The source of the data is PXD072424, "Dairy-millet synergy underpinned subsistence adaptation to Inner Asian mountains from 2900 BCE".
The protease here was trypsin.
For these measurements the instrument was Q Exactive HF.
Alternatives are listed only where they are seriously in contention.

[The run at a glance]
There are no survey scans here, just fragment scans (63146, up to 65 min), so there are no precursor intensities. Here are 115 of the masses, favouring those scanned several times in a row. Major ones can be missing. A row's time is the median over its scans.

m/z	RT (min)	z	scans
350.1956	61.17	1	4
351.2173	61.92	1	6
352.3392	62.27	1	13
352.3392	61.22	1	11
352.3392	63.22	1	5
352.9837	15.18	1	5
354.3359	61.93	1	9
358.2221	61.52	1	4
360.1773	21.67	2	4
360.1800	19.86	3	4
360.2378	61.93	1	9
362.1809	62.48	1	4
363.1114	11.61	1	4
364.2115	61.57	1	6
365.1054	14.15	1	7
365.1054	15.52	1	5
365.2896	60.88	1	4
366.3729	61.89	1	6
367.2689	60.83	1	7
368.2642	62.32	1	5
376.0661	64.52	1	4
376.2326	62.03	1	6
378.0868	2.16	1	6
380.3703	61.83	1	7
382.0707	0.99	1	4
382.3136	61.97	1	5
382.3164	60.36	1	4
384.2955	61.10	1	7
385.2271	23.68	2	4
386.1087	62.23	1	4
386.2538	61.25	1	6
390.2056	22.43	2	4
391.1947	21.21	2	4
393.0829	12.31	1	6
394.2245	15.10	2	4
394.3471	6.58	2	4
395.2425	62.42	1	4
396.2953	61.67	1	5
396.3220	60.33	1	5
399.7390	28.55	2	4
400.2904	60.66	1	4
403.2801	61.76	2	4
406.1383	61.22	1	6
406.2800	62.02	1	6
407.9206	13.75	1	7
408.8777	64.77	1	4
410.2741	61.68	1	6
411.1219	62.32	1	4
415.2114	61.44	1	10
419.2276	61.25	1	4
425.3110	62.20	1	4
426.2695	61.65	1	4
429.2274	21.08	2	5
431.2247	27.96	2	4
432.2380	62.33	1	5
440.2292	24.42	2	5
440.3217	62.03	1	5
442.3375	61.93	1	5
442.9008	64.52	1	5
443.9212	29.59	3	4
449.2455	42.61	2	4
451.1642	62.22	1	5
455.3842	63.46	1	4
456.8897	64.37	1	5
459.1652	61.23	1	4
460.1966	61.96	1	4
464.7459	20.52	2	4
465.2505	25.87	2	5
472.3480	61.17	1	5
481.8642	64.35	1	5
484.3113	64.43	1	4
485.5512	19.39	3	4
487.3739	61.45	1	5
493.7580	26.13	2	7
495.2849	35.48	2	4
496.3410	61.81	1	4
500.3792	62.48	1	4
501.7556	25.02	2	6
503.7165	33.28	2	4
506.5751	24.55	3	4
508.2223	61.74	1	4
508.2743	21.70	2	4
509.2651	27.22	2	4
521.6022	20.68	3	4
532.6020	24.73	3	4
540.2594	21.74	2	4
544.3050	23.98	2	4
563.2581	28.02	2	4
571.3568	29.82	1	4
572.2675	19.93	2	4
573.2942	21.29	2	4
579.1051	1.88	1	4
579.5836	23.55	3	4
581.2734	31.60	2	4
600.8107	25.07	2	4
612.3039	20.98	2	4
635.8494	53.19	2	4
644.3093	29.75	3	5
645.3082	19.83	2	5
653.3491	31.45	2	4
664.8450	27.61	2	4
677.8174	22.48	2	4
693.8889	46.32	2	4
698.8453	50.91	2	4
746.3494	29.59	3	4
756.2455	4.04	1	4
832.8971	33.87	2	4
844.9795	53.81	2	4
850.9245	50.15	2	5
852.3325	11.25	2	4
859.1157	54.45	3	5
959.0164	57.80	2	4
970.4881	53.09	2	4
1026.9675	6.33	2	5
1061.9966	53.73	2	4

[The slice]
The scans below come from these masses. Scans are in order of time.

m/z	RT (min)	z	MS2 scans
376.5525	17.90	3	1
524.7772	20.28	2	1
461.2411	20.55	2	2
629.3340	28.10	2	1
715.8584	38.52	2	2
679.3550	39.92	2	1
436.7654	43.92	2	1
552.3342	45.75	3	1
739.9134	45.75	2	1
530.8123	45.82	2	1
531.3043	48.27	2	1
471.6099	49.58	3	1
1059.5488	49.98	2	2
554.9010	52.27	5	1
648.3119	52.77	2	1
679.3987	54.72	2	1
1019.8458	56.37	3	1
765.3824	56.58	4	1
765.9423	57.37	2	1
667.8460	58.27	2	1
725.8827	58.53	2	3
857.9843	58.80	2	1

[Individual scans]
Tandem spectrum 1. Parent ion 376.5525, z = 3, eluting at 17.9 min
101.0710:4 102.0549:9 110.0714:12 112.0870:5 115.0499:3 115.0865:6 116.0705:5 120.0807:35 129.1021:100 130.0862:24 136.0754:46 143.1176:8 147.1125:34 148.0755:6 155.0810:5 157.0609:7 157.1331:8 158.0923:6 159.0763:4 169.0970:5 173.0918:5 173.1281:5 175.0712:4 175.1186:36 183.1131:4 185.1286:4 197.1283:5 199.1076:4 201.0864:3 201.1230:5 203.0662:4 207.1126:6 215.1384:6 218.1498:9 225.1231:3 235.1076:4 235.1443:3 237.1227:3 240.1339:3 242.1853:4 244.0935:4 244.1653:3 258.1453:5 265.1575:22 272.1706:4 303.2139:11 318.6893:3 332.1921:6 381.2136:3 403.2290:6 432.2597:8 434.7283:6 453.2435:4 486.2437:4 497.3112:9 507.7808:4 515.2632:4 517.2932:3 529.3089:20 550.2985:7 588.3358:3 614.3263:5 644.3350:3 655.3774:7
Rank 1: LKELDPEKR
Match probability: 99%
Matched peaks:
101.0710 4 unknown
102.0549 9 E immonium
110.0714 12 unknown
112.0870 5 R-NH3 immonium
115.0499 3 unknown
115.0865 6 unknown
116.0705 5 unknown
120.0807 35 unknown
129.1021 100 unknown
130.0862 24 unknown
136.0754 46 unknown
143.1176 8 unknown
147.1125 34 unknown
148.0755 6 unknown
155.0810 5 unknown
157.0609 7 unknown
157.1331 8 unknown
158.0923 6 y1-NH3
159.0763 4 unknown
169.0970 5 unknown
173.0918 5 unknown
173.1281 5 unknown
175.0712 4 unknown
175.1186 36 y1
183.1131 4 unknown
185.1286 4 unknown
197.1283 5 unknown
199.1076 4 unknown
201.0864 3 unknown
201.1230 5 unknown
203.0662 4 unknown
207.1126 6 unknown
215.1384 6 unknown
218.1498 9 unknown
225.1231 3 unknown
235.1076 4 unknown
235.1443 3 unknown
237.1227 3 unknown
240.1339 3 unknown
242.1853 4 b2
244.0935 4 unknown
244.1653 3 unknown
258.1453 5 unknown
265.1575 22 y4²⁺
272.1706 4 unknown
303.2139 11 y2
318.6893 3 unknown
332.1921 6 unknown
381.2136 3 unknown
403.2290 6 unknown
432.2597 8 y3
434.7283 6 y7-H2O²⁺
453.2435 4 unknown
486.2437 4 unknown
497.3112 9 unknown
507.7808 4 y8²⁺
515.2632 4 unknown
517.2932 3 unknown
529.3089 20 y4
550.2985 7 unknown
588.3358 3 unknown
614.3263 5 unknown
644.3350 3 y5
655.3774 7 unknown

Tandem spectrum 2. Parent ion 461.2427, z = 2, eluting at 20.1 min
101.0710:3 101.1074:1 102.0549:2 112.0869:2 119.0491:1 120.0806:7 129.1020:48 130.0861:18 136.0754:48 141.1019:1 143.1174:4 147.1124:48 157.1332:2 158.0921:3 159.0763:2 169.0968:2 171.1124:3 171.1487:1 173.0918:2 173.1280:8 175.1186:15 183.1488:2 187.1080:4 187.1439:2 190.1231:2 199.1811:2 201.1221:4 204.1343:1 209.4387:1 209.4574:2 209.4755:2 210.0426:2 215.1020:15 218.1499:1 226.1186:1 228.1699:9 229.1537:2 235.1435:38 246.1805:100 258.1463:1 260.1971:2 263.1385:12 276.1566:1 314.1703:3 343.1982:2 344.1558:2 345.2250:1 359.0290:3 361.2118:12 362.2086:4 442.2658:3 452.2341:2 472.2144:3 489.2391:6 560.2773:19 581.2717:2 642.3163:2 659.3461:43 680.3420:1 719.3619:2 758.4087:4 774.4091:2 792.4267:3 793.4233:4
Rank 1: not identified

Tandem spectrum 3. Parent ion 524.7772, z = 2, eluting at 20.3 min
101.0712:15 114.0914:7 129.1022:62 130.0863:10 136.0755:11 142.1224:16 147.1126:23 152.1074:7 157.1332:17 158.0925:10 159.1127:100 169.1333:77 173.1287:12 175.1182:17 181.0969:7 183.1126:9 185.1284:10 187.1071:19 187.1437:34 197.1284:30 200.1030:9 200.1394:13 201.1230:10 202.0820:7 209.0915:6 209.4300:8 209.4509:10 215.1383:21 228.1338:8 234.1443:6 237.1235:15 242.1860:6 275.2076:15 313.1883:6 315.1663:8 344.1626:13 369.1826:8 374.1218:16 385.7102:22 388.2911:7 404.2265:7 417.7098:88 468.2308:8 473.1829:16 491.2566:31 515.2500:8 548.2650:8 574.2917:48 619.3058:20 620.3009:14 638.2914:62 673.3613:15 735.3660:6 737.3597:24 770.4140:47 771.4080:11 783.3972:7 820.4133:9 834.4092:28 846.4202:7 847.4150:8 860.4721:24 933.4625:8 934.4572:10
Rank 1: ISNIAEANSK picked at isotope +2
Match probability: 90%
Matched peaks:
101.0712 15 unknown
114.0914 7 unknown
129.1022 62 y1-H2O
130.0863 10 y1-NH3
136.0755 11 unknown
142.1224 16 unknown
147.1126 23 y1
152.1074 7 unknown
157.1332 17 unknown
158.0925 10 unknown
159.1127 100 unknown
169.1333 77 unknown
173.1287 12 a2
175.1182 17 unknown
181.0969 7 unknown
183.1126 9 b2-H2O
185.1284 10 unknown
187.1071 19 unknown
187.1437 34 unknown
197.1284 30 unknown
200.1030 9 unknown
200.1394 13 unknown
201.1230 10 b2
202.0820 7 unknown
209.0915 6 unknown
209.4300 8 unknown
209.4509 10 unknown
215.1383 21 unknown
228.1338 8 unknown
234.1443 6 y2
237.1235 15 unknown
242.1860 6 unknown
275.2076 15 unknown
313.1883 6 unknown
315.1663 8 b3
344.1626 13 unknown
369.1826 8 unknown
374.1218 16 unknown
385.7102 22 unknown
388.2911 7 unknown
404.2265 7 unknown
417.7098 88 unknown
468.2308 8 unknown
473.1829 16 unknown
491.2566 31 unknown
515.2500 8 unknown
548.2650 8 y5
574.2917 48 unknown
619.3058 20 y6
620.3009 14 unknown
638.2914 62 unknown
673.3613 15 unknown
735.3660 6 unknown
737.3597 24 unknown
770.4140 47 unknown
771.4080 11 unknown
783.3972 7 unknown
820.4133 9 unknown
834.4092 28 unknown
846.4202 7 unknown
847.4150 8 unknown
860.4721 24 unknown
933.4625 8 y9
934.4572 10 unknown

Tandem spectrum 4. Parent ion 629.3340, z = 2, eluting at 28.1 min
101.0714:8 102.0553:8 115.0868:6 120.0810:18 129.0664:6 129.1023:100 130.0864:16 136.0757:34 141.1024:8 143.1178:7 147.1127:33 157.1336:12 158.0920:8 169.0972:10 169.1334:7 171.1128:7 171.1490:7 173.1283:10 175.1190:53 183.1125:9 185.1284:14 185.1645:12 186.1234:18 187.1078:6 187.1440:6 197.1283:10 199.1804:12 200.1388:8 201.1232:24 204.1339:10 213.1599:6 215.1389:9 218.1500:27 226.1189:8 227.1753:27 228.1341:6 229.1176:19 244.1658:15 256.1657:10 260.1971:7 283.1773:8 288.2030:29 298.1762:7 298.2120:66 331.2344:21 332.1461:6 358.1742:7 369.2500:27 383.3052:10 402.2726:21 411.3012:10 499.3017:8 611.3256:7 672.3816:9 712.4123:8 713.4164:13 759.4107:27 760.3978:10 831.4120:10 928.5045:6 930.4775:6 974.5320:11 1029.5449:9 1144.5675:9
Rank 1: IDGGGVSGQAGALR
Match probability: 90%
Matched peaks:
101.0714 8 Q immonium
102.0553 8 unknown
115.0868 6 unknown
120.0810 18 unknown
129.0664 6 unknown
129.1023 100 unknown
130.0864 16 unknown
136.0757 34 unknown
141.1024 8 unknown
143.1178 7 unknown
147.1127 33 unknown
157.1336 12 unknown
158.0920 8 y1-NH3
169.0972 10 unknown
169.1334 7 unknown
171.1128 7 unknown
171.1490 7 unknown
173.1283 10 unknown
175.1190 53 y1
183.1125 9 unknown
185.1284 14 unknown
185.1645 12 unknown
186.1234 18 unknown
187.1078 6 unknown
187.1440 6 unknown
197.1283 10 unknown
199.1804 12 unknown
200.1388 8 unknown
201.1232 24 a2
204.1339 10 unknown
213.1599 6 unknown
215.1389 9 unknown
218.1500 27 unknown
226.1189 8 unknown
227.1753 27 unknown
228.1341 6 unknown
229.1176 19 b2
244.1658 15 unknown
256.1657 10 unknown
260.1971 7 unknown
283.1773 8 unknown
288.2030 29 y2
298.1762 7 unknown
298.2120 66 unknown
331.2344 21 unknown
332.1461 6 unknown
358.1742 7 unknown
369.2500 27 unknown
383.3052 10 unknown
402.2726 21 unknown
411.3012 10 unknown
499.3017 8 unknown
611.3256 7 unknown
672.3816 9 y7
712.4123 8 unknown
713.4164 13 unknown
759.4107 27 y8
760.3978 10 unknown
831.4120 10 unknown
928.5045 6 unknown
930.4775 6 unknown
974.5320 11 unknown
1029.5449 9 y12
1144.5675 9 y13

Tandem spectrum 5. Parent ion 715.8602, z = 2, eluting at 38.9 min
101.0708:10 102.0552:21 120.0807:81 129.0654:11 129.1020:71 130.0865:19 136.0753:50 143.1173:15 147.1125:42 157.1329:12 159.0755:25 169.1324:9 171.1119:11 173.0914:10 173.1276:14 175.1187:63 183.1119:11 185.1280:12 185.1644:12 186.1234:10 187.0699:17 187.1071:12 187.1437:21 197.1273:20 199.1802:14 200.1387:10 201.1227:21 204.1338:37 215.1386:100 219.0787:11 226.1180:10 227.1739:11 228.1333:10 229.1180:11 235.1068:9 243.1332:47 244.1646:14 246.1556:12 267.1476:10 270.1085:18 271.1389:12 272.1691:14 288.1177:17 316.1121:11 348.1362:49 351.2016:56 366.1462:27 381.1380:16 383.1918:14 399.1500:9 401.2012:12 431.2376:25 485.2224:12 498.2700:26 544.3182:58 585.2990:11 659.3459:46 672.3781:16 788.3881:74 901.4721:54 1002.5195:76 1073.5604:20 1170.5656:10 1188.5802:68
Rank 1: LEN(deam)ATLEDLGQAR
Match probability: 99%
Matched peaks:
101.0708 10 Q immonium
102.0552 21 E immonium
120.0807 81 unknown
129.0654 11 unknown
129.1020 71 unknown
130.0865 19 unknown
136.0753 50 unknown
143.1173 15 unknown
147.1125 42 unknown
157.1329 12 unknown
159.0755 25 unknown
169.1324 9 unknown
171.1119 11 unknown
173.0914 10 unknown
173.1276 14 unknown
175.1187 63 y1
183.1119 11 unknown
185.1280 12 unknown
185.1644 12 unknown
186.1234 10 unknown
187.0699 17 unknown
187.1071 12 unknown
187.1437 21 unknown
197.1273 20 unknown
199.1802 14 unknown
200.1387 10 unknown
201.1227 21 unknown
204.1338 37 unknown
215.1386 100 a2
219.0787 11 unknown
226.1180 10 unknown
227.1739 11 unknown
228.1333 10 unknown
229.1180 11 unknown
235.1068 9 unknown
243.1332 47 b2
244.1646 14 unknown
246.1556 12 y2
267.1476 10 unknown
270.1085 18 int(N(deam)AT-H2O)
271.1389 12 unknown
272.1691 14 unknown
288.1177 17 int(N(deam)AT)
316.1121 11 int(EN(deam)A)
348.1362 49 unknown
351.2016 56 unknown
366.1462 27 unknown
381.1380 16 unknown
383.1918 14 unknown
399.1500 9 unknown
401.2012 12 int(N(deam)ATL)
431.2376 25 y4
485.2224 12 unknown
498.2700 26 unknown
544.3182 58 y5
585.2990 11 unknown
659.3459 46 y6
672.3781 16 unknown
788.3881 74 y7
901.4721 54 y8
1002.5195 76 y9
1073.5604 20 y10
1170.5656 10 y11-H2O
1188.5802 68 y11

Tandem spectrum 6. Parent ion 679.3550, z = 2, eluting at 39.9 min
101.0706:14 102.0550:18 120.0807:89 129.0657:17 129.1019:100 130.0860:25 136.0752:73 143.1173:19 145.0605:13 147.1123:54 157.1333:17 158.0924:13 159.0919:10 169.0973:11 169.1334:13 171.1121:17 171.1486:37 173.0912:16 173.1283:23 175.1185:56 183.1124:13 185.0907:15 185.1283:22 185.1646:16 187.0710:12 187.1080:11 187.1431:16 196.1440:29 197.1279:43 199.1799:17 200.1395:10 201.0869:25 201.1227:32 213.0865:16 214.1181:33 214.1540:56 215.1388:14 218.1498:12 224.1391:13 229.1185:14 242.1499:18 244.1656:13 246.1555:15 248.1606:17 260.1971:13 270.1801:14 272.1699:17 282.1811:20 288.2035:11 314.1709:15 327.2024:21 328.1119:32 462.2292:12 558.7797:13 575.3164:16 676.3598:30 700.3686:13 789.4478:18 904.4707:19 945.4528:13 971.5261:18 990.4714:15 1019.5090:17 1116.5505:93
Rank 1: QLPDDLTLSEAR
Match probability: 99%
Matched peaks:
101.0706 14 a1
102.0550 18 E immonium
120.0807 89 unknown
129.0657 17 unknown
129.1019 100 unknown
130.0860 25 unknown
136.0752 73 unknown
143.1173 19 unknown
145.0605 13 unknown
147.1123 54 unknown
157.1333 17 unknown
158.0924 13 y1-NH3
159.0919 10 unknown
169.0973 11 unknown
169.1334 13 unknown
171.1121 17 unknown
171.1486 37 unknown
173.0912 16 unknown
173.1283 23 unknown
175.1185 56 y1
183.1124 13 unknown
185.0907 15 unknown
185.1283 22 unknown
185.1646 16 unknown
187.0710 12 unknown
187.1080 11 unknown
187.1431 16 unknown
196.1440 29 unknown
197.1279 43 unknown
199.1799 17 unknown
200.1395 10 unknown
201.0869 25 unknown
201.1227 32 unknown
213.0865 16 unknown
214.1181 33 unknown
214.1540 56 a2
215.1388 14 unknown
218.1498 12 unknown
224.1391 13 b2-H2O
229.1185 14 unknown
242.1499 18 b2
244.1656 13 unknown
246.1555 15 y2
248.1606 17 unknown
260.1971 13 unknown
270.1801 14 unknown
272.1699 17 unknown
282.1811 20 unknown
288.2035 11 unknown
314.1709 15 unknown
327.2024 21 unknown
328.1119 32 int(PDD)
462.2292 12 y4
558.7797 13 y10²⁺
575.3164 16 y5
676.3598 30 y6
700.3686 13 unknown
789.4478 18 y7
904.4707 19 y8
945.4528 13 unknown
971.5261 18 unknown
990.4714 15 unknown
1019.5090 17 unknown
1116.5505 93 y10

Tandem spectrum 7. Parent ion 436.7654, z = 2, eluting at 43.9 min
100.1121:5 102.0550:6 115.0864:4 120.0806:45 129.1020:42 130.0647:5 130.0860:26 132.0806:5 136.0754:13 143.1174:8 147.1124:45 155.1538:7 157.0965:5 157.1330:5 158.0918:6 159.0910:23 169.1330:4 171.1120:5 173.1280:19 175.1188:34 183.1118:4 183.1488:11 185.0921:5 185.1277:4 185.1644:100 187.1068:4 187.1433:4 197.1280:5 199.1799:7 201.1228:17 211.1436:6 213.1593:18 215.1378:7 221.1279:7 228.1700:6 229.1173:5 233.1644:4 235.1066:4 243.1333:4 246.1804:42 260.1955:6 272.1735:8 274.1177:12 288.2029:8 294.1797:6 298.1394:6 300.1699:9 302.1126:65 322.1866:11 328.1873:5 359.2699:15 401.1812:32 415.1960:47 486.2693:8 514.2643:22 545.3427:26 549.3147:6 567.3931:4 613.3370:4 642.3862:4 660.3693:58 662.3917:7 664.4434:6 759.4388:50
Rank 1: IVDWLVK
Match probability: 90%
Matched peaks:
100.1121 5 unknown
102.0550 6 unknown
115.0864 4 unknown
120.0806 45 unknown
129.1020 42 y1-H2O
130.0647 5 unknown
130.0860 26 y1-NH3
132.0806 5 unknown
136.0754 13 unknown
143.1174 8 unknown
147.1124 45 y1
155.1538 7 unknown
157.0965 5 unknown
157.1330 5 unknown
158.0918 6 unknown
159.0910 23 W immonium
169.1330 4 unknown
171.1120 5 unknown
173.1280 19 unknown
175.1188 34 unknown
183.1118 4 unknown
183.1488 11 unknown
185.0921 5 unknown
185.1277 4 unknown
185.1644 100 a2
187.1068 4 unknown
187.1433 4 unknown
197.1280 5 unknown
199.1799 7 unknown
201.1228 17 unknown
211.1436 6 unknown
213.1593 18 b2
215.1378 7 unknown
221.1279 7 unknown
228.1700 6 y2-H2O
229.1173 5 unknown
233.1644 4 unknown
235.1066 4 unknown
243.1333 4 unknown
246.1804 42 y2
260.1955 6 unknown
272.1735 8 int(WL-CO)
274.1177 12 int(DW-CO)
288.2029 8 unknown
294.1797 6 unknown
298.1394 6 unknown
300.1699 9 int(WL)
302.1126 65 int(DW)
322.1866 11 unknown
328.1873 5 b3
359.2699 15 unknown
401.1812 32 int(VDW)
415.1960 47 int(DWL)
486.2693 8 a4
514.2643 22 b4
545.3427 26 y4
549.3147 6 unknown
567.3931 4 unknown
613.3370 4 unknown
642.3862 4 unknown
660.3693 58 y5
662.3917 7 unknown
664.4434 6 unknown
759.4388 50 y6

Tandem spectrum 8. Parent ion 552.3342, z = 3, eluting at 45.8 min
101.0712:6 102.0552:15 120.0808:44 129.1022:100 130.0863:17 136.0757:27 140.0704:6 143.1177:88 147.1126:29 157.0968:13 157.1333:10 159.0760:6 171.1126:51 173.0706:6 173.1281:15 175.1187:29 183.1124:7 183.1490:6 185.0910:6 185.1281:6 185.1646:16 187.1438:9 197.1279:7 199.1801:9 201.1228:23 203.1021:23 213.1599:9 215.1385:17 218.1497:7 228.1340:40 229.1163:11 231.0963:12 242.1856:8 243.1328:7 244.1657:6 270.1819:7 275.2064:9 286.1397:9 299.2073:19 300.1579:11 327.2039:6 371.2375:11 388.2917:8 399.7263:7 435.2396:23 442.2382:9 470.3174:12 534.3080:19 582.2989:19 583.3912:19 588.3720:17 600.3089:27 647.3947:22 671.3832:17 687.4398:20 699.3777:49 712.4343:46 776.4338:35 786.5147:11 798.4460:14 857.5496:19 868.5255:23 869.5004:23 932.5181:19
Rank 1: RGIDASVVAVVAELKK
Match probability: 99%
Matched peaks:
101.0712 6 unknown
102.0552 15 E immonium
120.0808 44 unknown
129.1022 100 y1-H2O
130.0863 17 y1-NH3
136.0757 27 unknown
140.0704 6 unknown
143.1177 88 unknown
147.1126 29 y1
157.0968 13 unknown
157.1333 10 unknown
159.0760 6 unknown
171.1126 51 unknown
173.0706 6 unknown
173.1281 15 unknown
175.1187 29 unknown
183.1124 7 unknown
183.1490 6 unknown
185.0910 6 unknown
185.1281 6 unknown
185.1646 16 unknown
187.1438 9 unknown
197.1279 7 unknown
199.1801 9 unknown
201.1228 23 unknown
203.1021 23 unknown
213.1599 9 unknown
215.1385 17 unknown
218.1497 7 unknown
228.1340 40 unknown
229.1163 11 unknown
231.0963 12 unknown
242.1856 8 unknown
243.1328 7 unknown
244.1657 6 unknown
270.1819 7 int(VVA)
275.2064 9 y2
286.1397 9 int(GID)
299.2073 19 unknown
300.1579 11 unknown
327.2039 6 unknown
371.2375 11 unknown
388.2917 8 y3
399.7263 7 b8²⁺
435.2396 23 b9²⁺
442.2382 9 b4
470.3174 12 unknown
534.3080 19 b11²⁺
582.2989 19 b6-H2O
583.3912 19 unknown
588.3720 17 y5
600.3089 27 b6
647.3947 22 unknown
671.3832 17 a7
687.4398 20 y6
699.3777 49 b7
712.4343 46 y14-H2O²⁺
776.4338 35 unknown
786.5147 11 y7
798.4460 14 b8
857.5496 19 y8
868.5255 23 unknown
869.5004 23 unknown
932.5181 19 unknown

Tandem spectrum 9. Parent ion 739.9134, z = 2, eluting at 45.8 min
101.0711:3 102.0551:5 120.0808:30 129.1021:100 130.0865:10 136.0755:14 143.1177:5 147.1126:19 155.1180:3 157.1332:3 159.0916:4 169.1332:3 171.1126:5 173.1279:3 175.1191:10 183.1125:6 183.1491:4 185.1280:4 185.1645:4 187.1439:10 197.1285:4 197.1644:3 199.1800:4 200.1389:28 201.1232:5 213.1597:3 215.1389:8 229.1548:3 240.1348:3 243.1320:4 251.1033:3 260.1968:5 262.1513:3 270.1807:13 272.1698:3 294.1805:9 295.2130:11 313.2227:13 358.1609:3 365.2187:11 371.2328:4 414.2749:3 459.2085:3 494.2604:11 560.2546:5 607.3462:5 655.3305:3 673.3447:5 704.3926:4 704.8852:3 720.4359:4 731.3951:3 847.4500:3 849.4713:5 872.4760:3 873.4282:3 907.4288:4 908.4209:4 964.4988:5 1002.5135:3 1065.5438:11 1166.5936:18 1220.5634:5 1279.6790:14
Rank 1: AKLTTEELIDAFK
Match probability: 99%
Matched peaks:
101.0711 3 unknown
102.0551 5 E immonium
120.0808 30 F immonium
129.1021 100 y1-H2O
130.0865 10 y1-NH3
136.0755 14 unknown
143.1177 5 unknown
147.1126 19 y1
155.1180 3 unknown
157.1332 3 unknown
159.0916 4 unknown
169.1332 3 unknown
171.1126 5 unknown
173.1279 3 unknown
175.1191 10 unknown
183.1125 6 b2-NH3
183.1491 4 unknown
185.1280 4 unknown
185.1645 4 unknown
187.1439 10 unknown
197.1285 4 unknown
197.1644 3 unknown
199.1800 4 unknown
200.1389 28 b2
201.1232 5 unknown
213.1597 3 unknown
215.1389 8 unknown
229.1548 3 unknown
240.1348 3 unknown
243.1320 4 unknown
251.1033 3 unknown
260.1968 5 unknown
262.1513 3 unknown
270.1807 13 unknown
272.1698 3 unknown
294.1805 9 y2
295.2130 11 b3-H2O
313.2227 13 b3
358.1609 3 unknown
365.2187 11 y3
371.2328 4 unknown
414.2749 3 b4
459.2085 3 unknown
494.2604 11 unknown
560.2546 5 unknown
607.3462 5 unknown
655.3305 3 unknown
673.3447 5 unknown
704.3926 4 y12²⁺
704.8852 3 unknown
720.4359 4 unknown
731.3951 3 p-NH3²⁺
847.4500 3 unknown
849.4713 5 unknown
872.4760 3 unknown
873.4282 3 unknown
907.4288 4 unknown
908.4209 4 unknown
964.4988 5 y8
1002.5135 3 unknown
1065.5438 11 y9
1166.5936 18 y10
1220.5634 5 unknown
1279.6790 14 y11

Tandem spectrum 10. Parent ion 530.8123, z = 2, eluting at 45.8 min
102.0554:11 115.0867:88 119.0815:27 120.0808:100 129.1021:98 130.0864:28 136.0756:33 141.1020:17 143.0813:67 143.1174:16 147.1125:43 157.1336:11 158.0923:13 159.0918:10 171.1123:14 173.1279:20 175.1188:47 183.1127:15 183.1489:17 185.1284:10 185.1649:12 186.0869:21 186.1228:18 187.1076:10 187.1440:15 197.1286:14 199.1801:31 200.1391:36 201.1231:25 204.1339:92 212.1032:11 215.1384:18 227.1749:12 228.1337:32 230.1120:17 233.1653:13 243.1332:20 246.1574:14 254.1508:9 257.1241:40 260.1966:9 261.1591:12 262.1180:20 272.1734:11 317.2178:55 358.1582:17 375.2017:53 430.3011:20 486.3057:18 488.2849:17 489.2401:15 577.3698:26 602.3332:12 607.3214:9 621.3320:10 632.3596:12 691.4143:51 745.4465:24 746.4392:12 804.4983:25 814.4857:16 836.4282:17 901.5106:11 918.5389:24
Rank 1: AANLNFIIGK
Match probability: 99%
Matched peaks:
102.0554 11 unknown
115.0867 88 a2
119.0815 27 unknown
120.0808 100 F immonium
129.1021 98 y1-H2O
130.0864 28 y1-NH3
136.0756 33 unknown
141.1020 17 unknown
143.0813 67 b2
143.1174 16 int(IG-CO)
147.1125 43 y1
157.1336 11 unknown
158.0923 13 int(AN-CO)
159.0918 10 unknown
171.1123 14 int(IG)
173.1279 20 unknown
175.1188 47 unknown
183.1127 15 unknown
183.1489 17 unknown
185.1284 10 unknown
185.1649 12 unknown
186.0869 21 int(AN)
186.1228 18 y2-H2O
187.1076 10 y2-NH3
187.1440 15 unknown
197.1286 14 unknown
199.1801 31 int(II-CO)
200.1391 36 int(NL-CO)
201.1231 25 unknown
204.1339 92 y2
212.1032 11 unknown
215.1384 18 unknown
227.1749 12 int(II)
228.1337 32 int(NL)
230.1120 17 unknown
233.1653 13 int(FI-CO)
243.1332 20 unknown
246.1574 14 unknown
254.1508 9 unknown
257.1241 40 b3
260.1966 9 unknown
261.1591 12 int(FI)
262.1180 20 int(NF)
272.1734 11 unknown
317.2178 55 y3
358.1582 17 unknown
375.2017 53 int(LNF)
430.3011 20 y4
486.3057 18 unknown
488.2849 17 int(LNFI)
489.2401 15 unknown
577.3698 26 y5
602.3332 12 unknown
607.3214 9 unknown
621.3320 10 unknown
632.3596 12 unknown
691.4143 51 y6
745.4465 24 unknown
746.4392 12 unknown
804.4983 25 y7
814.4857 16 unknown
836.4282 17 unknown
901.5106 11 y8-NH3
918.5389 24 y8

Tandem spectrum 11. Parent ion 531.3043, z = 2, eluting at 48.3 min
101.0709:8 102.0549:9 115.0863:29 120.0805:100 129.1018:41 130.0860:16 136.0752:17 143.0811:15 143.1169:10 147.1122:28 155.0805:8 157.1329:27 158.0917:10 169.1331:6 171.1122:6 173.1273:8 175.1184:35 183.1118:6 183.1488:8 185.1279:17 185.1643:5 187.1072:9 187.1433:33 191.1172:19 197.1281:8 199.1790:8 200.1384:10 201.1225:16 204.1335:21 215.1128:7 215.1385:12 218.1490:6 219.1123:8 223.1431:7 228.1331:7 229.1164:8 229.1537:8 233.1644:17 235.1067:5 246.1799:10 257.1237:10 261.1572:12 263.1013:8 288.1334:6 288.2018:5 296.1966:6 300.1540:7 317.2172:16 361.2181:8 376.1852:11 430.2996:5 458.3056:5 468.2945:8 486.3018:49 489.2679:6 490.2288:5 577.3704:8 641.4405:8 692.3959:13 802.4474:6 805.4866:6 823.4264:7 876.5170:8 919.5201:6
Compared with scan 10, this peptide measures about 0.98 Da heavier. Shared peaks include that scan's b2, b3, y1, y2, y3, y4 and y5. Moved by the same mass: that scan's y6 to 692.3959, y7 to 805.4866, y8 to 919.5201.
Rank 1: AANLN(deam)FIIGK
Match probability: 99%
Matched peaks:
101.0709 8 unknown
102.0549 9 unknown
115.0863 29 a2
120.0805 100 F immonium
129.1018 41 y1-H2O
130.0860 16 y1-NH3
136.0752 17 unknown
143.0811 15 b2
143.1169 10 unknown
147.1122 28 y1
155.0805 8 unknown
157.1329 27 unknown
158.0917 10 unknown
169.1331 6 unknown
171.1122 6 unknown
173.1273 8 unknown
175.1184 35 unknown
183.1118 6 unknown
183.1488 8 unknown
185.1279 17 unknown
185.1643 5 unknown
187.1072 9 y2-NH3
187.1433 33 unknown
191.1172 19 unknown
197.1281 8 unknown
199.1790 8 unknown
200.1384 10 unknown
201.1225 16 unknown
204.1335 21 y2
215.1128 7 unknown
215.1385 12 unknown
218.1490 6 unknown
219.1123 8 unknown
223.1431 7 unknown
228.1331 7 unknown
229.1164 8 unknown
229.1537 8 unknown
233.1644 17 unknown
235.1067 5 unknown
246.1799 10 unknown
257.1237 10 b3
261.1572 12 unknown
263.1013 8 unknown
288.1334 6 unknown
288.2018 5 unknown
296.1966 6 unknown
300.1540 7 unknown
317.2172 16 y3
361.2181 8 unknown
376.1852 11 int(LN(deam)F)
430.2996 5 y4
458.3056 5 unknown
468.2945 8 unknown
486.3018 49 unknown
489.2679 6 int(LN(deam)FI)
490.2288 5 int(NLN(deam)F)
577.3704 8 y5
641.4405 8 unknown
692.3959 13 y6
802.4474 6 unknown
805.4866 6 y7
823.4264 7 unknown
876.5170 8 unknown
919.5201 6 y8

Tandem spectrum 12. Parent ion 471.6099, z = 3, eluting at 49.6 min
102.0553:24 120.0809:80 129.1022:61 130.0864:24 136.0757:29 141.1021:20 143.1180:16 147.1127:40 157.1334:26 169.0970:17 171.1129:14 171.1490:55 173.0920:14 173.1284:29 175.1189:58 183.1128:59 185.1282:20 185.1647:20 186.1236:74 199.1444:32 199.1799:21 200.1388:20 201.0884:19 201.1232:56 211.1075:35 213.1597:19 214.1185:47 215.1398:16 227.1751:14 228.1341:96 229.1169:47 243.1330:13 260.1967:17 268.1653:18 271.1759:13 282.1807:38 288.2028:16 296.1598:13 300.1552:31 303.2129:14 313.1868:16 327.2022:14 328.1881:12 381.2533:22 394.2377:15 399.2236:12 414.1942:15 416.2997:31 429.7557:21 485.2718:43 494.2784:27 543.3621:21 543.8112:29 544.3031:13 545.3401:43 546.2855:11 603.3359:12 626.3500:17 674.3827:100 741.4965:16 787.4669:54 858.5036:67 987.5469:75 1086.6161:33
Rank 1: LNVVEAIEEIRK
Match probability: 99%
Matched peaks:
102.0553 24 E immonium
120.0809 80 unknown
129.1022 61 y1-H2O
130.0864 24 y1-NH3
136.0757 29 unknown
141.1021 20 unknown
143.1180 16 unknown
147.1127 40 y1
157.1334 26 unknown
169.0970 17 unknown
171.1129 14 unknown
171.1490 55 unknown
173.0920 14 unknown
173.1284 29 unknown
175.1189 58 unknown
183.1128 59 unknown
185.1282 20 unknown
185.1647 20 unknown
186.1236 74 unknown
199.1444 32 unknown
199.1799 21 unknown
200.1388 20 a2
201.0884 19 unknown
201.1232 56 unknown
211.1075 35 b2-NH3
213.1597 19 unknown
214.1185 47 unknown
215.1398 16 unknown
227.1751 14 unknown
228.1341 96 b2
229.1169 47 unknown
243.1330 13 unknown
260.1967 17 unknown
268.1653 18 unknown
271.1759 13 unknown
282.1807 38 unknown
288.2028 16 unknown
296.1598 13 unknown
300.1552 31 int(VEA)
303.2129 14 y2
313.1868 16 int(NVV)
327.2022 14 b3
328.1881 12 int(VVE)
381.2533 22 unknown
394.2377 15 y6²⁺
399.2236 12 int(VVEA)
414.1942 15 unknown
416.2997 31 y3
429.7557 21 y7²⁺
485.2718 43 y8-H2O²⁺
494.2784 27 y8²⁺
543.3621 21 unknown
543.8112 29 y9²⁺
544.3031 13 unknown
545.3401 43 y4
546.2855 11 unknown
603.3359 12 unknown
626.3500 17 b6
674.3827 100 y5
741.4965 16 unknown
787.4669 54 y6
858.5036 67 y7
987.5469 75 y8
1086.6161 33 y9

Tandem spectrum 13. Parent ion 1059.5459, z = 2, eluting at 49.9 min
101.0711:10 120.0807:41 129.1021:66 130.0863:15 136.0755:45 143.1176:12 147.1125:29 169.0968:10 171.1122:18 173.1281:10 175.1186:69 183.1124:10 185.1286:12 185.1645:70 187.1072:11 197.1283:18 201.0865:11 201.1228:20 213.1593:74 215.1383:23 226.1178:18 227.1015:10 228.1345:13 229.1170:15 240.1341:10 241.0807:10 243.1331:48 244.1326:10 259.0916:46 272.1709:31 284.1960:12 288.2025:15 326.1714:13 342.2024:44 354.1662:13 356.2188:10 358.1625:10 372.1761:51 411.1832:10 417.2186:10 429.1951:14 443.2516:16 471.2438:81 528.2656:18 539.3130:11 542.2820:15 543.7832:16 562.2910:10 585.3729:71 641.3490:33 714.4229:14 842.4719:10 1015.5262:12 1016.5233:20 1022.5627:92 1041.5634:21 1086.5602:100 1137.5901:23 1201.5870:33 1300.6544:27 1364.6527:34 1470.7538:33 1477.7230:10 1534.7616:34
Rank 1: VIEEIGLYDPM(ox)QEPSLIR
Match probability: 99%
Matched peaks:
101.0711 10 Q immonium
120.0807 41 unknown
129.1021 66 unknown
130.0863 15 unknown
136.0755 45 Y immonium
143.1176 12 int(IG-CO)
147.1125 29 unknown
169.0968 10 unknown
171.1122 18 int(IG)
173.1281 10 int(SL-CO)
175.1186 69 y1
183.1124 10 int(SL-H2O)
185.1286 12 unknown
185.1645 70 a2
187.1072 11 unknown
197.1283 18 unknown
201.0865 11 unknown
201.1228 20 int(SL)
213.1593 74 b2
215.1383 23 int(IE-CO)
226.1178 18 unknown
227.1015 10 int(EP)
228.1345 13 unknown
229.1170 15 unknown
240.1341 10 unknown
241.0807 10 int(EE-H2O)
243.1331 48 int(IE)
244.1326 10 unknown
259.0916 46 int(EE)
272.1709 31 unknown
284.1960 12 int(IGL)
288.2025 15 y2
326.1714 13 unknown
342.2024 44 b3
354.1662 13 int(IEE-H2O)
356.2188 10 unknown
358.1625 10 unknown
372.1761 51 int(IEE)
411.1832 10 unknown
417.2186 10 unknown
429.1951 14 int(EEIG)
443.2516 16 a4
471.2438 81 b4
528.2656 18 unknown
539.3130 11 unknown
542.2820 15 unknown
543.7832 16 y9²⁺
562.2910 10 unknown
585.3729 71 y5
641.3490 33 b6
714.4229 14 unknown
842.4719 10 y7
1015.5262 12 unknown
1016.5233 20 unknown
1022.5627 92 y9-CH4SO
1041.5634 21 unknown
1086.5602 100 y9
1137.5901 23 y10-CH4SO
1201.5870 33 y10
1300.6544 27 y11-CH4SO
1364.6527 34 y11
1470.7538 33 y13-CH4SO
1477.7230 10 y12
1534.7616 34 y13

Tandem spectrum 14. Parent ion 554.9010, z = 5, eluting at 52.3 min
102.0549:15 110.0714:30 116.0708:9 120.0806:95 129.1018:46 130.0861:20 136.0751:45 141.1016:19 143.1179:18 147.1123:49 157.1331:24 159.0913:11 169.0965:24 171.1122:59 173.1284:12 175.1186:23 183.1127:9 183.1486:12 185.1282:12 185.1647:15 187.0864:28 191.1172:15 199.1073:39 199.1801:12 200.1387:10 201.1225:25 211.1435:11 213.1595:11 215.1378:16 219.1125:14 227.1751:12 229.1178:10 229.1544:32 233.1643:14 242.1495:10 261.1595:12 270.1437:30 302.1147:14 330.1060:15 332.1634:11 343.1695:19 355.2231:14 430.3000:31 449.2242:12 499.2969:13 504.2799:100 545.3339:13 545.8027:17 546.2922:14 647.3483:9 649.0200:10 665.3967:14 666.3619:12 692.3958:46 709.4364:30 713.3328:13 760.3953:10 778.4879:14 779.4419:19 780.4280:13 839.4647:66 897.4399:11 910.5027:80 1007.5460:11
Rank 1: ALNHNYIGTEHLLLGLIHEGEGVAAK picked at isotope +1
Match probability: 60%
Next best: anything else (40%)
Matched peaks:
102.0549 15 E immonium
110.0714 30 H immonium
116.0708 9 unknown
120.0806 95 unknown
129.1018 46 y1-H2O
130.0861 20 y1-NH3
136.0751 45 Y immonium
141.1016 19 unknown
143.1179 18 unknown
147.1123 49 y1
157.1331 24 a2
159.0913 11 unknown
169.0965 24 unknown
171.1122 59 unknown
173.1284 12 unknown
175.1186 23 unknown
183.1127 9 unknown
183.1486 12 unknown
185.1282 12 b2
185.1647 15 unknown
187.0864 28 unknown
191.1172 15 unknown
199.1073 39 unknown
199.1801 12 unknown
200.1387 10 y2-H2O
201.1225 25 y2-NH3
211.1435 11 unknown
213.1595 11 unknown
215.1378 16 unknown
219.1125 14 unknown
227.1751 12 unknown
229.1178 10 unknown
229.1544 32 unknown
233.1643 14 unknown
242.1495 10 unknown
261.1595 12 unknown
270.1437 30 unknown
302.1147 14 unknown
330.1060 15 unknown
332.1634 11 unknown
343.1695 19 unknown
355.2231 14 unknown
430.3000 31 unknown
449.2242 12 y9²⁺
499.2969 13 unknown
504.2799 100 unknown
545.3339 13 unknown
545.8027 17 unknown
546.2922 14 unknown
647.3483 9 unknown
649.0200 10 unknown
665.3967 14 unknown
666.3619 12 unknown
692.3958 46 unknown
709.4364 30 unknown
713.3328 13 b6
760.3953 10 unknown
778.4879 14 unknown
779.4419 19 unknown
780.4280 13 unknown
839.4647 66 unknown
897.4399 11 y9
910.5027 80 unknown
1007.5460 11 unknown

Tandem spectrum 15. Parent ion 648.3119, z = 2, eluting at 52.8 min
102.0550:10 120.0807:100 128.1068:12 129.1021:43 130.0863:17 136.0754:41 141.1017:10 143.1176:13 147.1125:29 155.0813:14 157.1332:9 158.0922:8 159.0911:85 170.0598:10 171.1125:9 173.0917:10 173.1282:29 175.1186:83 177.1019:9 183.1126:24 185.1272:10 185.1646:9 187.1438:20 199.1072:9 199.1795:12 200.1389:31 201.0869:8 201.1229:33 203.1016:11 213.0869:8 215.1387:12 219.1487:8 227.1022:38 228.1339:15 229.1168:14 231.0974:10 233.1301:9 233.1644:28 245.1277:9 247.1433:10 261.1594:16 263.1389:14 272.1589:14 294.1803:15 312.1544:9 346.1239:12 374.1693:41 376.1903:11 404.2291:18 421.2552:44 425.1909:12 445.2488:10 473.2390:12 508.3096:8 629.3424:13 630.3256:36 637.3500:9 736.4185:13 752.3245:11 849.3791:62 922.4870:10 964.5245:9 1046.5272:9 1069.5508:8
Rank 1: FLWPGFGDNSR
Match probability: 70%
Next best: anything else (30%)
Matched peaks:
102.0550 10 unknown
120.0807 100 F immonium
128.1068 12 unknown
129.1021 43 unknown
130.0863 17 unknown
136.0754 41 unknown
141.1017 10 unknown
143.1176 13 unknown
147.1125 29 unknown
155.0813 14 unknown
157.1332 9 unknown
158.0922 8 y1-NH3
159.0911 85 W immonium
170.0598 10 unknown
171.1125 9 unknown
173.0917 10 unknown
173.1282 29 unknown
175.1186 83 y1
177.1019 9 unknown
183.1126 24 unknown
185.1272 10 unknown
185.1646 9 unknown
187.1438 20 unknown
199.1072 9 unknown
199.1795 12 unknown
200.1389 31 unknown
201.0869 8 unknown
201.1229 33 unknown
203.1016 11 unknown
213.0869 8 unknown
215.1387 12 unknown
219.1487 8 unknown
227.1022 38 unknown
228.1339 15 unknown
229.1168 14 unknown
231.0974 10 unknown
233.1301 9 unknown
233.1644 28 a2
245.1277 9 y2-NH3
247.1433 10 unknown
261.1594 16 b2
263.1389 14 unknown
272.1589 14 unknown
294.1803 15 unknown
312.1544 9 unknown
346.1239 12 unknown
374.1693 41 unknown
376.1903 11 y3
404.2291 18 unknown
421.2552 44 unknown
425.1909 12 y8²⁺
445.2488 10 unknown
473.2390 12 unknown
508.3096 8 unknown
629.3424 13 unknown
630.3256 36 unknown
637.3500 9 unknown
736.4185 13 unknown
752.3245 11 y7
849.3791 62 y8
922.4870 10 unknown
964.5245 9 unknown
1046.5272 9 unknown
1069.5508 8 unknown

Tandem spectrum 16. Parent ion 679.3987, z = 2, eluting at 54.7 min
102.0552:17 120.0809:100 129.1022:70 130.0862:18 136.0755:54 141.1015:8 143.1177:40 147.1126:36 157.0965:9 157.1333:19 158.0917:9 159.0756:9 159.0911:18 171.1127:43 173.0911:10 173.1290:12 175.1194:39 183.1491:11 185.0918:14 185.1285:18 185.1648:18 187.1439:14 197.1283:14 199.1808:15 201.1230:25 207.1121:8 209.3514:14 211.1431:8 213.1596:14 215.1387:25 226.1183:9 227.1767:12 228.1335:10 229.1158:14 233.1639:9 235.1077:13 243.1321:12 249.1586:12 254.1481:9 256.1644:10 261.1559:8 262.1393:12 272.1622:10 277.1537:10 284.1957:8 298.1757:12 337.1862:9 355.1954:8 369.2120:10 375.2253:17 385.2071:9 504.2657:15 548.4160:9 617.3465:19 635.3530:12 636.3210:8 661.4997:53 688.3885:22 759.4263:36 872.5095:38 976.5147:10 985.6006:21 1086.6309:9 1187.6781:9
Rank 1: VATTLLAALELDK
Match probability: 99%
Matched peaks:
102.0552 17 E immonium
120.0809 100 unknown
129.1022 70 y1-H2O
130.0862 18 y1-NH3
136.0755 54 unknown
141.1015 8 unknown
143.1177 40 a2
147.1126 36 y1
157.0965 9 unknown
157.1333 19 unknown
158.0917 9 unknown
159.0756 9 unknown
159.0911 18 unknown
171.1127 43 b2
173.0911 10 unknown
173.1290 12 unknown
175.1194 39 unknown
183.1491 11 unknown
185.0918 14 unknown
185.1285 18 unknown
185.1648 18 unknown
187.1439 14 unknown
197.1283 14 unknown
199.1808 15 unknown
201.1230 25 unknown
207.1121 8 unknown
209.3514 14 unknown
211.1431 8 unknown
213.1596 14 unknown
215.1387 25 unknown
226.1183 9 unknown
227.1767 12 unknown
228.1335 10 unknown
229.1158 14 unknown
233.1639 9 unknown
235.1077 13 unknown
243.1321 12 unknown
249.1586 12 unknown
254.1481 9 b3-H2O
256.1644 10 int(LAA)
261.1559 8 unknown
262.1393 12 y2
272.1622 10 b3
277.1537 10 unknown
284.1957 8 unknown
298.1757 12 unknown
337.1862 9 unknown
355.1954 8 b4-H2O
369.2120 10 unknown
375.2253 17 y3
385.2071 9 int(AALE)
504.2657 15 y4
548.4160 9 unknown
617.3465 19 y5
635.3530 12 unknown
636.3210 8 unknown
661.4997 53 unknown
688.3885 22 y6
759.4263 36 y7
872.5095 38 y8
976.5147 10 unknown
985.6006 21 y9
1086.6309 9 y10
1187.6781 9 y11

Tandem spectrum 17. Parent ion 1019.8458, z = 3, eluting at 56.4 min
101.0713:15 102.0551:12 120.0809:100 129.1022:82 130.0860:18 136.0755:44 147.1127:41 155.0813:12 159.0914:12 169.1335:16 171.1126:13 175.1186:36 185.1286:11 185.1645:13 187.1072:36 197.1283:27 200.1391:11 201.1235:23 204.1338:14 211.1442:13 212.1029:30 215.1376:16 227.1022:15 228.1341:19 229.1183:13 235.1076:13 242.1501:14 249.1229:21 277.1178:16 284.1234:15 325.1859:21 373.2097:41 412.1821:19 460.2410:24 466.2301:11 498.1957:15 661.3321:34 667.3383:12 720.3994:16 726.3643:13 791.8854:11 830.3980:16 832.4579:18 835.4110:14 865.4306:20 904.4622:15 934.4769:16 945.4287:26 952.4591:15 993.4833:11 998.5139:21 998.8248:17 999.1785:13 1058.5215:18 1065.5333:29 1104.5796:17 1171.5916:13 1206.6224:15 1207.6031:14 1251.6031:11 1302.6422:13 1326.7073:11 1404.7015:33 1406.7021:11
Rank 1: FRIEDGFSLKEQLQDM(ox)GLVDLFSPEK
Match probability: 90%
Matched peaks:
101.0713 15 Q immonium
102.0551 12 E immonium
120.0809 100 F immonium
129.1022 82 y1-H2O
130.0860 18 y1-NH3
136.0755 44 unknown
147.1127 41 y1
155.0813 12 unknown
159.0914 12 unknown
169.1335 16 unknown
171.1126 13 unknown
175.1186 36 unknown
185.1286 11 unknown
185.1645 13 unknown
187.1072 36 y3²⁺
197.1283 27 unknown
200.1391 11 unknown
201.1235 23 unknown
204.1338 14 unknown
211.1442 13 unknown
212.1029 30 unknown
215.1376 16 unknown
227.1022 15 unknown
228.1341 19 unknown
229.1183 13 unknown
235.1076 13 unknown
242.1501 14 unknown
249.1229 21 unknown
277.1178 16 unknown
284.1234 15 unknown
325.1859 21 unknown
373.2097 41 y3
412.1821 19 unknown
460.2410 24 y4
466.2301 11 unknown
498.1957 15 unknown
661.3321 34 b5
667.3383 12 unknown
720.3994 16 y6
726.3643 13 unknown
791.8854 11 unknown
830.3980 16 unknown
832.4579 18 unknown
835.4110 14 y7
865.4306 20 b7
904.4622 15 unknown
934.4769 16 y8
945.4287 26 unknown
952.4591 15 b8
993.4833 11 unknown
998.5139 21 p-CH4SO³⁺
998.8248 17 unknown
999.1785 13 unknown
1058.5215 18 unknown
1065.5333 29 b9
1104.5796 17 y10
1171.5916 13 unknown
1206.6224 15 unknown
1207.6031 14 unknown
1251.6031 11 unknown
1302.6422 13 unknown
1326.7073 11 unknown
1404.7015 33 unknown
1406.7021 11 unknown

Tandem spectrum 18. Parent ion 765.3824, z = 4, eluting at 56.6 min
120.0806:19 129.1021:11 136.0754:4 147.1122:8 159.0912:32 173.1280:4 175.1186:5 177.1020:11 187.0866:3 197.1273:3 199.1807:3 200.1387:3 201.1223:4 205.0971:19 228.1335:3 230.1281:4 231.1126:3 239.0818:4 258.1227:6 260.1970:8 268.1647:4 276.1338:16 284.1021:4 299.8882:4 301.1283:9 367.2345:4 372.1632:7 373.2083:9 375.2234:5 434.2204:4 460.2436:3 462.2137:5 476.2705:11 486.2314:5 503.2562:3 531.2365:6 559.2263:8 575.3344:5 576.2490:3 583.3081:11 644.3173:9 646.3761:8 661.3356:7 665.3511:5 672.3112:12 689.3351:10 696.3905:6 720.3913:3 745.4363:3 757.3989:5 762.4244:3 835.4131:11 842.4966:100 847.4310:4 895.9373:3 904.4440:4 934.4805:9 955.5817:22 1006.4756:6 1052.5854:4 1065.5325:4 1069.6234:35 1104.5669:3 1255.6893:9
Rank 1: FRIEDGFSLKEQ(deam)LQDM(ox)GLVDLFSPEK
Match probability: 45%
Next best: FRIEDGFSLKEQLQ(deam)DM(ox)GLVDLFSPEK (40%); anything else (15%)
Matched peaks (top candidate):
120.0806 19 F immonium
129.1021 11 y1-H2O
136.0754 4 unknown
147.1122 8 y1
159.0912 32 unknown
173.1280 4 unknown
175.1186 5 unknown
177.1020 11 unknown
187.0866 3 unknown
197.1273 3 unknown
199.1807 3 unknown
200.1387 3 unknown
201.1223 4 unknown
205.0971 19 unknown
228.1335 3 unknown
230.1281 4 unknown
231.1126 3 unknown
239.0818 4 unknown
258.1227 6 unknown
260.1970 8 unknown
268.1647 4 unknown
276.1338 16 unknown
284.1021 4 unknown
299.8882 4 unknown
301.1283 9 unknown
367.2345 4 unknown
372.1632 7 unknown
373.2083 9 y3
375.2234 5 unknown
434.2204 4 unknown
460.2436 3 y4
462.2137 5 unknown
476.2705 11 unknown
486.2314 5 unknown
503.2562 3 unknown
531.2365 6 unknown
559.2263 8 unknown
575.3344 5 unknown
576.2490 3 unknown
583.3081 11 unknown
644.3173 9 unknown
646.3761 8 unknown
661.3356 7 b5
665.3511 5 unknown
672.3112 12 unknown
689.3351 10 unknown
696.3905 6 unknown
720.3913 3 y6
745.4363 3 unknown
757.3989 5 unknown
762.4244 3 unknown
835.4131 11 y7
842.4966 100 unknown
847.4310 4 unknown
895.9373 3 b15-NH3²⁺
904.4440 4 b15²⁺
934.4805 9 y8
955.5817 22 unknown
1006.4756 6 b17²⁺
1052.5854 4 unknown
1065.5325 4 b9
1069.6234 35 unknown
1104.5669 3 unknown
1255.6893 9 unknown

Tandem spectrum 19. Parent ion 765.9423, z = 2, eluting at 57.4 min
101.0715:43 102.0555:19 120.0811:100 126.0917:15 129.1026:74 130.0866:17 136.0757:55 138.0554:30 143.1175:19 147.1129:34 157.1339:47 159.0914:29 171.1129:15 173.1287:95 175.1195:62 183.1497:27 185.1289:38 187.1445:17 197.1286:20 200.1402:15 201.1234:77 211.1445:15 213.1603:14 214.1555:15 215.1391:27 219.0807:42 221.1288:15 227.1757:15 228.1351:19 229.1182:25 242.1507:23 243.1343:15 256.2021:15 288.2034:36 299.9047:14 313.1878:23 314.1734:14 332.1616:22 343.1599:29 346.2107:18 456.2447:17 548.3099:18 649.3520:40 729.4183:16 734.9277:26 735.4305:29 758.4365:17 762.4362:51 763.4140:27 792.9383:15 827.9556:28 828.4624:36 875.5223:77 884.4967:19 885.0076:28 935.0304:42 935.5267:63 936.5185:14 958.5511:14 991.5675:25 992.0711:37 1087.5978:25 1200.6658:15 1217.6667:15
Rank 1: SILN(deam)NIILTTTGAAK
Match probability: 65%
Next best: SILNN(deam)IILTTTGAAK (35%)
Matched peaks (top candidate):
101.0715 43 unknown
102.0555 19 unknown
120.0811 100 unknown
126.0917 15 unknown
129.1026 74 y1-H2O
130.0866 17 y1-NH3
136.0757 55 unknown
138.0554 30 unknown
143.1175 19 unknown
147.1129 34 y1
157.1339 47 unknown
159.0914 29 unknown
171.1129 15 unknown
173.1287 95 a2
175.1195 62 unknown
183.1497 27 unknown
185.1289 38 unknown
187.1445 17 unknown
197.1286 20 unknown
200.1402 15 y2-H2O
201.1234 77 b2
211.1445 15 unknown
213.1603 14 unknown
214.1555 15 unknown
215.1391 27 unknown
219.0807 42 unknown
221.1288 15 unknown
227.1757 15 unknown
228.1351 19 unknown
229.1182 25 unknown
242.1507 23 unknown
243.1343 15 unknown
256.2021 15 unknown
288.2034 36 unknown
299.9047 14 unknown
313.1878 23 unknown
314.1734 14 unknown
332.1616 22 unknown
343.1599 29 int(LN(deam)N)
346.2107 18 y4
456.2447 17 int(ILN(deam)N)
548.3099 18 y6
649.3520 40 y7
729.4183 16 unknown
734.9277 26 unknown
735.4305 29 unknown
758.4365 17 unknown
762.4362 51 y8
763.4140 27 unknown
792.9383 15 unknown
827.9556 28 unknown
828.4624 36 unknown
875.5223 77 y9
884.4967 19 unknown
885.0076 28 unknown
935.0304 42 unknown
935.5267 63 unknown
936.5185 14 unknown
958.5511 14 unknown
991.5675 25 unknown
992.0711 37 unknown
1087.5978 25 unknown
1200.6658 15 unknown
1217.6667 15 y12

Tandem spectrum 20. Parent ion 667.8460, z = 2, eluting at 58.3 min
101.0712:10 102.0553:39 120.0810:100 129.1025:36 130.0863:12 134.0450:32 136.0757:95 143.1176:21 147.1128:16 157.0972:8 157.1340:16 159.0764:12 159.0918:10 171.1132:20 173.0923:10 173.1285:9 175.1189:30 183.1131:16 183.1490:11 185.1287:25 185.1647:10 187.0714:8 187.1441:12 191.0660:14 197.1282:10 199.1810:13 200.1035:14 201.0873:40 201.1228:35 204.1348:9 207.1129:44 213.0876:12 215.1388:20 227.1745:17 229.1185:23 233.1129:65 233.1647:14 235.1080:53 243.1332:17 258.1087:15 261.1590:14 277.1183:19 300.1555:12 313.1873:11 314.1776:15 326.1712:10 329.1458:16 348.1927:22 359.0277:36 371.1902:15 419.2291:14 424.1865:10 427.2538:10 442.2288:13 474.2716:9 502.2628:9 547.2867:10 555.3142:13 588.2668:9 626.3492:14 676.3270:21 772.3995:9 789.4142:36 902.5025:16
Rank 1: AYIAQELLAEVD
Match probability: 99%
Matched peaks:
101.0712 10 Q immonium
102.0553 39 E immonium
120.0810 100 unknown
129.1025 36 unknown
130.0863 12 unknown
134.0450 32 y1
136.0757 95 Y immonium
143.1176 21 unknown
147.1128 16 unknown
157.0972 8 unknown
157.1340 16 unknown
159.0764 12 unknown
159.0918 10 unknown
171.1132 20 unknown
173.0923 10 unknown
173.1285 9 unknown
175.1189 30 unknown
183.1131 16 unknown
183.1490 11 unknown
185.1287 25 unknown
185.1647 10 unknown
187.0714 8 unknown
187.1441 12 unknown
191.0660 14 unknown
197.1282 10 unknown
199.1810 13 unknown
200.1035 14 unknown
201.0873 40 unknown
201.1228 35 unknown
204.1348 9 unknown
207.1129 44 a2
213.0876 12 unknown
215.1388 20 unknown
227.1745 17 unknown
229.1185 23 unknown
233.1129 65 y2
233.1647 14 unknown
235.1080 53 b2
243.1332 17 unknown
258.1087 15 unknown
261.1590 14 unknown
277.1183 19 unknown
300.1555 12 int(AEV)
313.1873 11 int(IAQ)
314.1776 15 unknown
326.1712 10 unknown
329.1458 16 int(AQE)
348.1927 22 b3
359.0277 36 unknown
371.1902 15 int(QEL)
419.2291 14 b4
424.1865 10 unknown
427.2538 10 int(ELLA)
442.2288 13 int(IAQE)
474.2716 9 unknown
502.2628 9 unknown
547.2867 10 b5
555.3142 13 unknown
588.2668 9 unknown
626.3492 14 unknown
676.3270 21 b6
772.3995 9 unknown
789.4142 36 b7
902.5025 16 b8

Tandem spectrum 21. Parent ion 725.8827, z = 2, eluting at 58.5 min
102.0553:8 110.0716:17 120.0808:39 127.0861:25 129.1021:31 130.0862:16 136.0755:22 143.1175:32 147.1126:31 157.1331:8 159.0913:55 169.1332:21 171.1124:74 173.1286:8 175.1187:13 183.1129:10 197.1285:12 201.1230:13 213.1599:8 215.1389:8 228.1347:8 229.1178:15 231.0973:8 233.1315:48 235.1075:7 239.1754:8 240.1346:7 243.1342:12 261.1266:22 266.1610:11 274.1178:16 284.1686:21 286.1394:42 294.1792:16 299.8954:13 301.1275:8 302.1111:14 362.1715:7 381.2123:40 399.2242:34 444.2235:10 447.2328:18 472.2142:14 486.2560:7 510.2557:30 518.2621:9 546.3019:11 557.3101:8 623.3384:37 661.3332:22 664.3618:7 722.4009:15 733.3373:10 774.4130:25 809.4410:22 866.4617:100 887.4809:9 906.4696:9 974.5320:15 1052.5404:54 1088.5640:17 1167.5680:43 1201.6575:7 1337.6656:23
Rank 1: IGLDWGSVLESFK
Match probability: 99%
Matched peaks:
102.0553 8 E immonium
110.0716 17 unknown
120.0808 39 F immonium
127.0861 25 unknown
129.1021 31 y1-H2O
130.0862 16 y1-NH3
136.0755 22 unknown
143.1175 32 a2
147.1126 31 y1
157.1331 8 unknown
159.0913 55 W immonium
169.1332 21 unknown
171.1124 74 b2
173.1286 8 unknown
175.1187 13 unknown
183.1129 10 unknown
197.1285 12 unknown
201.1230 13 int(LD-CO)
213.1599 8 int(VL)
215.1389 8 int(LE-CO)
228.1347 8 unknown
229.1178 15 int(LD)
231.0973 8 unknown
233.1315 48 unknown
235.1075 7 int(SF)
239.1754 8 unknown
240.1346 7 unknown
243.1342 12 int(LE)
261.1266 22 unknown
266.1610 11 unknown
274.1178 16 int(DW-CO)
284.1686 21 unknown
286.1394 42 int(GLD)
294.1792 16 y2
299.8954 13 unknown
301.1275 8 unknown
302.1111 14 int(DW)
362.1715 7 unknown
381.2123 40 y3
399.2242 34 b4
444.2235 10 unknown
447.2328 18 unknown
472.2142 14 unknown
486.2560 7 unknown
510.2557 30 y4
518.2621 9 y9-NH3²⁺
546.3019 11 unknown
557.3101 8 unknown
623.3384 37 y5
661.3332 22 unknown
664.3618 7 unknown
722.4009 15 y6
733.3373 10 unknown
774.4130 25 unknown
809.4410 22 y7
866.4617 100 y8
887.4809 9 unknown
906.4696 9 unknown
974.5320 15 unknown
1052.5404 54 y9
1088.5640 17 unknown
1167.5680 43 y10
1201.6575 7 unknown
1337.6656 23 y12

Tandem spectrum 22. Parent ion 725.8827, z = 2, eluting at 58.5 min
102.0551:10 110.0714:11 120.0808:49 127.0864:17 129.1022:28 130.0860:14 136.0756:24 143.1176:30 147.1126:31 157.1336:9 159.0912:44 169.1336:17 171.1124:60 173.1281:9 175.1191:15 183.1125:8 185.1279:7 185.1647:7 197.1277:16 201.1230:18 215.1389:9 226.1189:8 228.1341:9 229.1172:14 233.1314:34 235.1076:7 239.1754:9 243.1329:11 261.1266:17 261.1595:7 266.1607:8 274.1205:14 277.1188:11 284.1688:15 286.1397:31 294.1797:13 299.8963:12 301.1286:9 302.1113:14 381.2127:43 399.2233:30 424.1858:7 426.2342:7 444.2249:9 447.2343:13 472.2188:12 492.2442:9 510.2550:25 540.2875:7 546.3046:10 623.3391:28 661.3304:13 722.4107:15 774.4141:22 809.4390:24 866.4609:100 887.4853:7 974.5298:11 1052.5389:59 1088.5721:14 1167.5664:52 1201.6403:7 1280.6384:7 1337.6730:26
Same precursor as scan 21 and at about the same time. Shared peaks include that scan's y4, y5, y6, y7, y8, y9, y10 and y12.
Rank 1: IGLDWGSVLESFK
Match probability: 99%
Matched peaks:
102.0551 10 E immonium
110.0714 11 unknown
120.0808 49 F immonium
127.0864 17 unknown
129.1022 28 y1-H2O
130.0860 14 y1-NH3
136.0756 24 unknown
143.1176 30 a2
147.1126 31 y1
157.1336 9 unknown
159.0912 44 W immonium
169.1336 17 unknown
171.1124 60 b2
173.1281 9 unknown
175.1191 15 unknown
183.1125 8 unknown
185.1279 7 unknown
185.1647 7 unknown
197.1277 16 unknown
201.1230 18 int(LD-CO)
215.1389 9 int(LE-CO)
226.1189 8 unknown
228.1341 9 unknown
229.1172 14 int(LD)
233.1314 34 unknown
235.1076 7 int(SF)
239.1754 9 unknown
243.1329 11 int(LE)
261.1266 17 unknown
261.1595 7 unknown
266.1607 8 unknown
274.1205 14 int(DW-CO)
277.1188 11 unknown
284.1688 15 unknown
286.1397 31 int(GLD)
294.1797 13 y2
299.8963 12 unknown
301.1286 9 unknown
302.1113 14 int(DW)
381.2127 43 y3
399.2233 30 b4
424.1858 7 unknown
426.2342 7 unknown
444.2249 9 unknown
447.2343 13 unknown
472.2188 12 int(GLDW)
492.2442 9 y4-H2O
510.2550 25 y4
540.2875 7 unknown
546.3046 10 unknown
623.3391 28 y5
661.3304 13 unknown
722.4107 15 y6
774.4141 22 unknown
809.4390 24 y7
866.4609 100 y8
887.4853 7 unknown
974.5298 11 unknown
1052.5389 59 y9
1088.5721 14 unknown
1167.5664 52 y10
1201.6403 7 unknown
1280.6384 7 unknown
1337.6730 26 y12

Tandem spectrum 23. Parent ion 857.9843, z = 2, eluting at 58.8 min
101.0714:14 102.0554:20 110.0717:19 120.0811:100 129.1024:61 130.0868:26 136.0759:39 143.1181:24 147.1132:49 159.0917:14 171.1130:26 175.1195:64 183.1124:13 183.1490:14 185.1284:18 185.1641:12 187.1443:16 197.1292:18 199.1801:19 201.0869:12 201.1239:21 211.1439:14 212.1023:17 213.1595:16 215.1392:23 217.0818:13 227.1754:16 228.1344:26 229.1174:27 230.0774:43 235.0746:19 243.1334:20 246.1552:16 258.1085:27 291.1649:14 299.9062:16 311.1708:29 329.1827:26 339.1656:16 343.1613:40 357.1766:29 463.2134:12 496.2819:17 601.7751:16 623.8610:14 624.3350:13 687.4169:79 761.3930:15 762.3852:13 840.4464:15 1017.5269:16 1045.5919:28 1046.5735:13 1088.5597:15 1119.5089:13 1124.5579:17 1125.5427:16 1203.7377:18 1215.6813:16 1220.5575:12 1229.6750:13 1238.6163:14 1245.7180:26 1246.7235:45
Rank 1: no peptide assigned

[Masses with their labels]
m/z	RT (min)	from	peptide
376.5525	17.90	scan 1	LKELDPEKR
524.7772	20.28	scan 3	ISNIAEANSK picked at isotope +2
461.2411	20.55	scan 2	unassigned
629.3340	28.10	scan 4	IDGGGVSGQAGALR
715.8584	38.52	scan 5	LEN(deam)ATLEDLGQAR
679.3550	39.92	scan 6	QLPDDLTLSEAR
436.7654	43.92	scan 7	IVDWLVK
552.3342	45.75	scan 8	RGIDASVVAVVAELKK
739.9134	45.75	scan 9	AKLTTEELIDAFK
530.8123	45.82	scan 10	AANLNFIIGK
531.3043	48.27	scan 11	AANLN(deam)FIIGK
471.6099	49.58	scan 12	LNVVEAIEEIRK
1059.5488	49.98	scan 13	VIEEIGLYDPM(ox)QEPSLIR
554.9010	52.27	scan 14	ALNHNYIGTEHLLLGLIHEGEGVAAK picked at isotope +1 (uncertain)
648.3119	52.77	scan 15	FLWPGFGDNSR (uncertain)
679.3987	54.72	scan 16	VATTLLAALELDK
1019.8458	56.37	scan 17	FRIEDGFSLKEQLQDM(ox)GLVDLFSPEK
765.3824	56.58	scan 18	FRIEDGFSLKEQ(deam)LQDM(ox)GLVDLFSPEK (site uncertain)
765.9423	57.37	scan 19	SILN(deam)NIILTTTGAAK (site uncertain)
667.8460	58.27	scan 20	AYIAQELLAEVD
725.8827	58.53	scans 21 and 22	IGLDWGSVLESFK
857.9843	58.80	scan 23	unassigned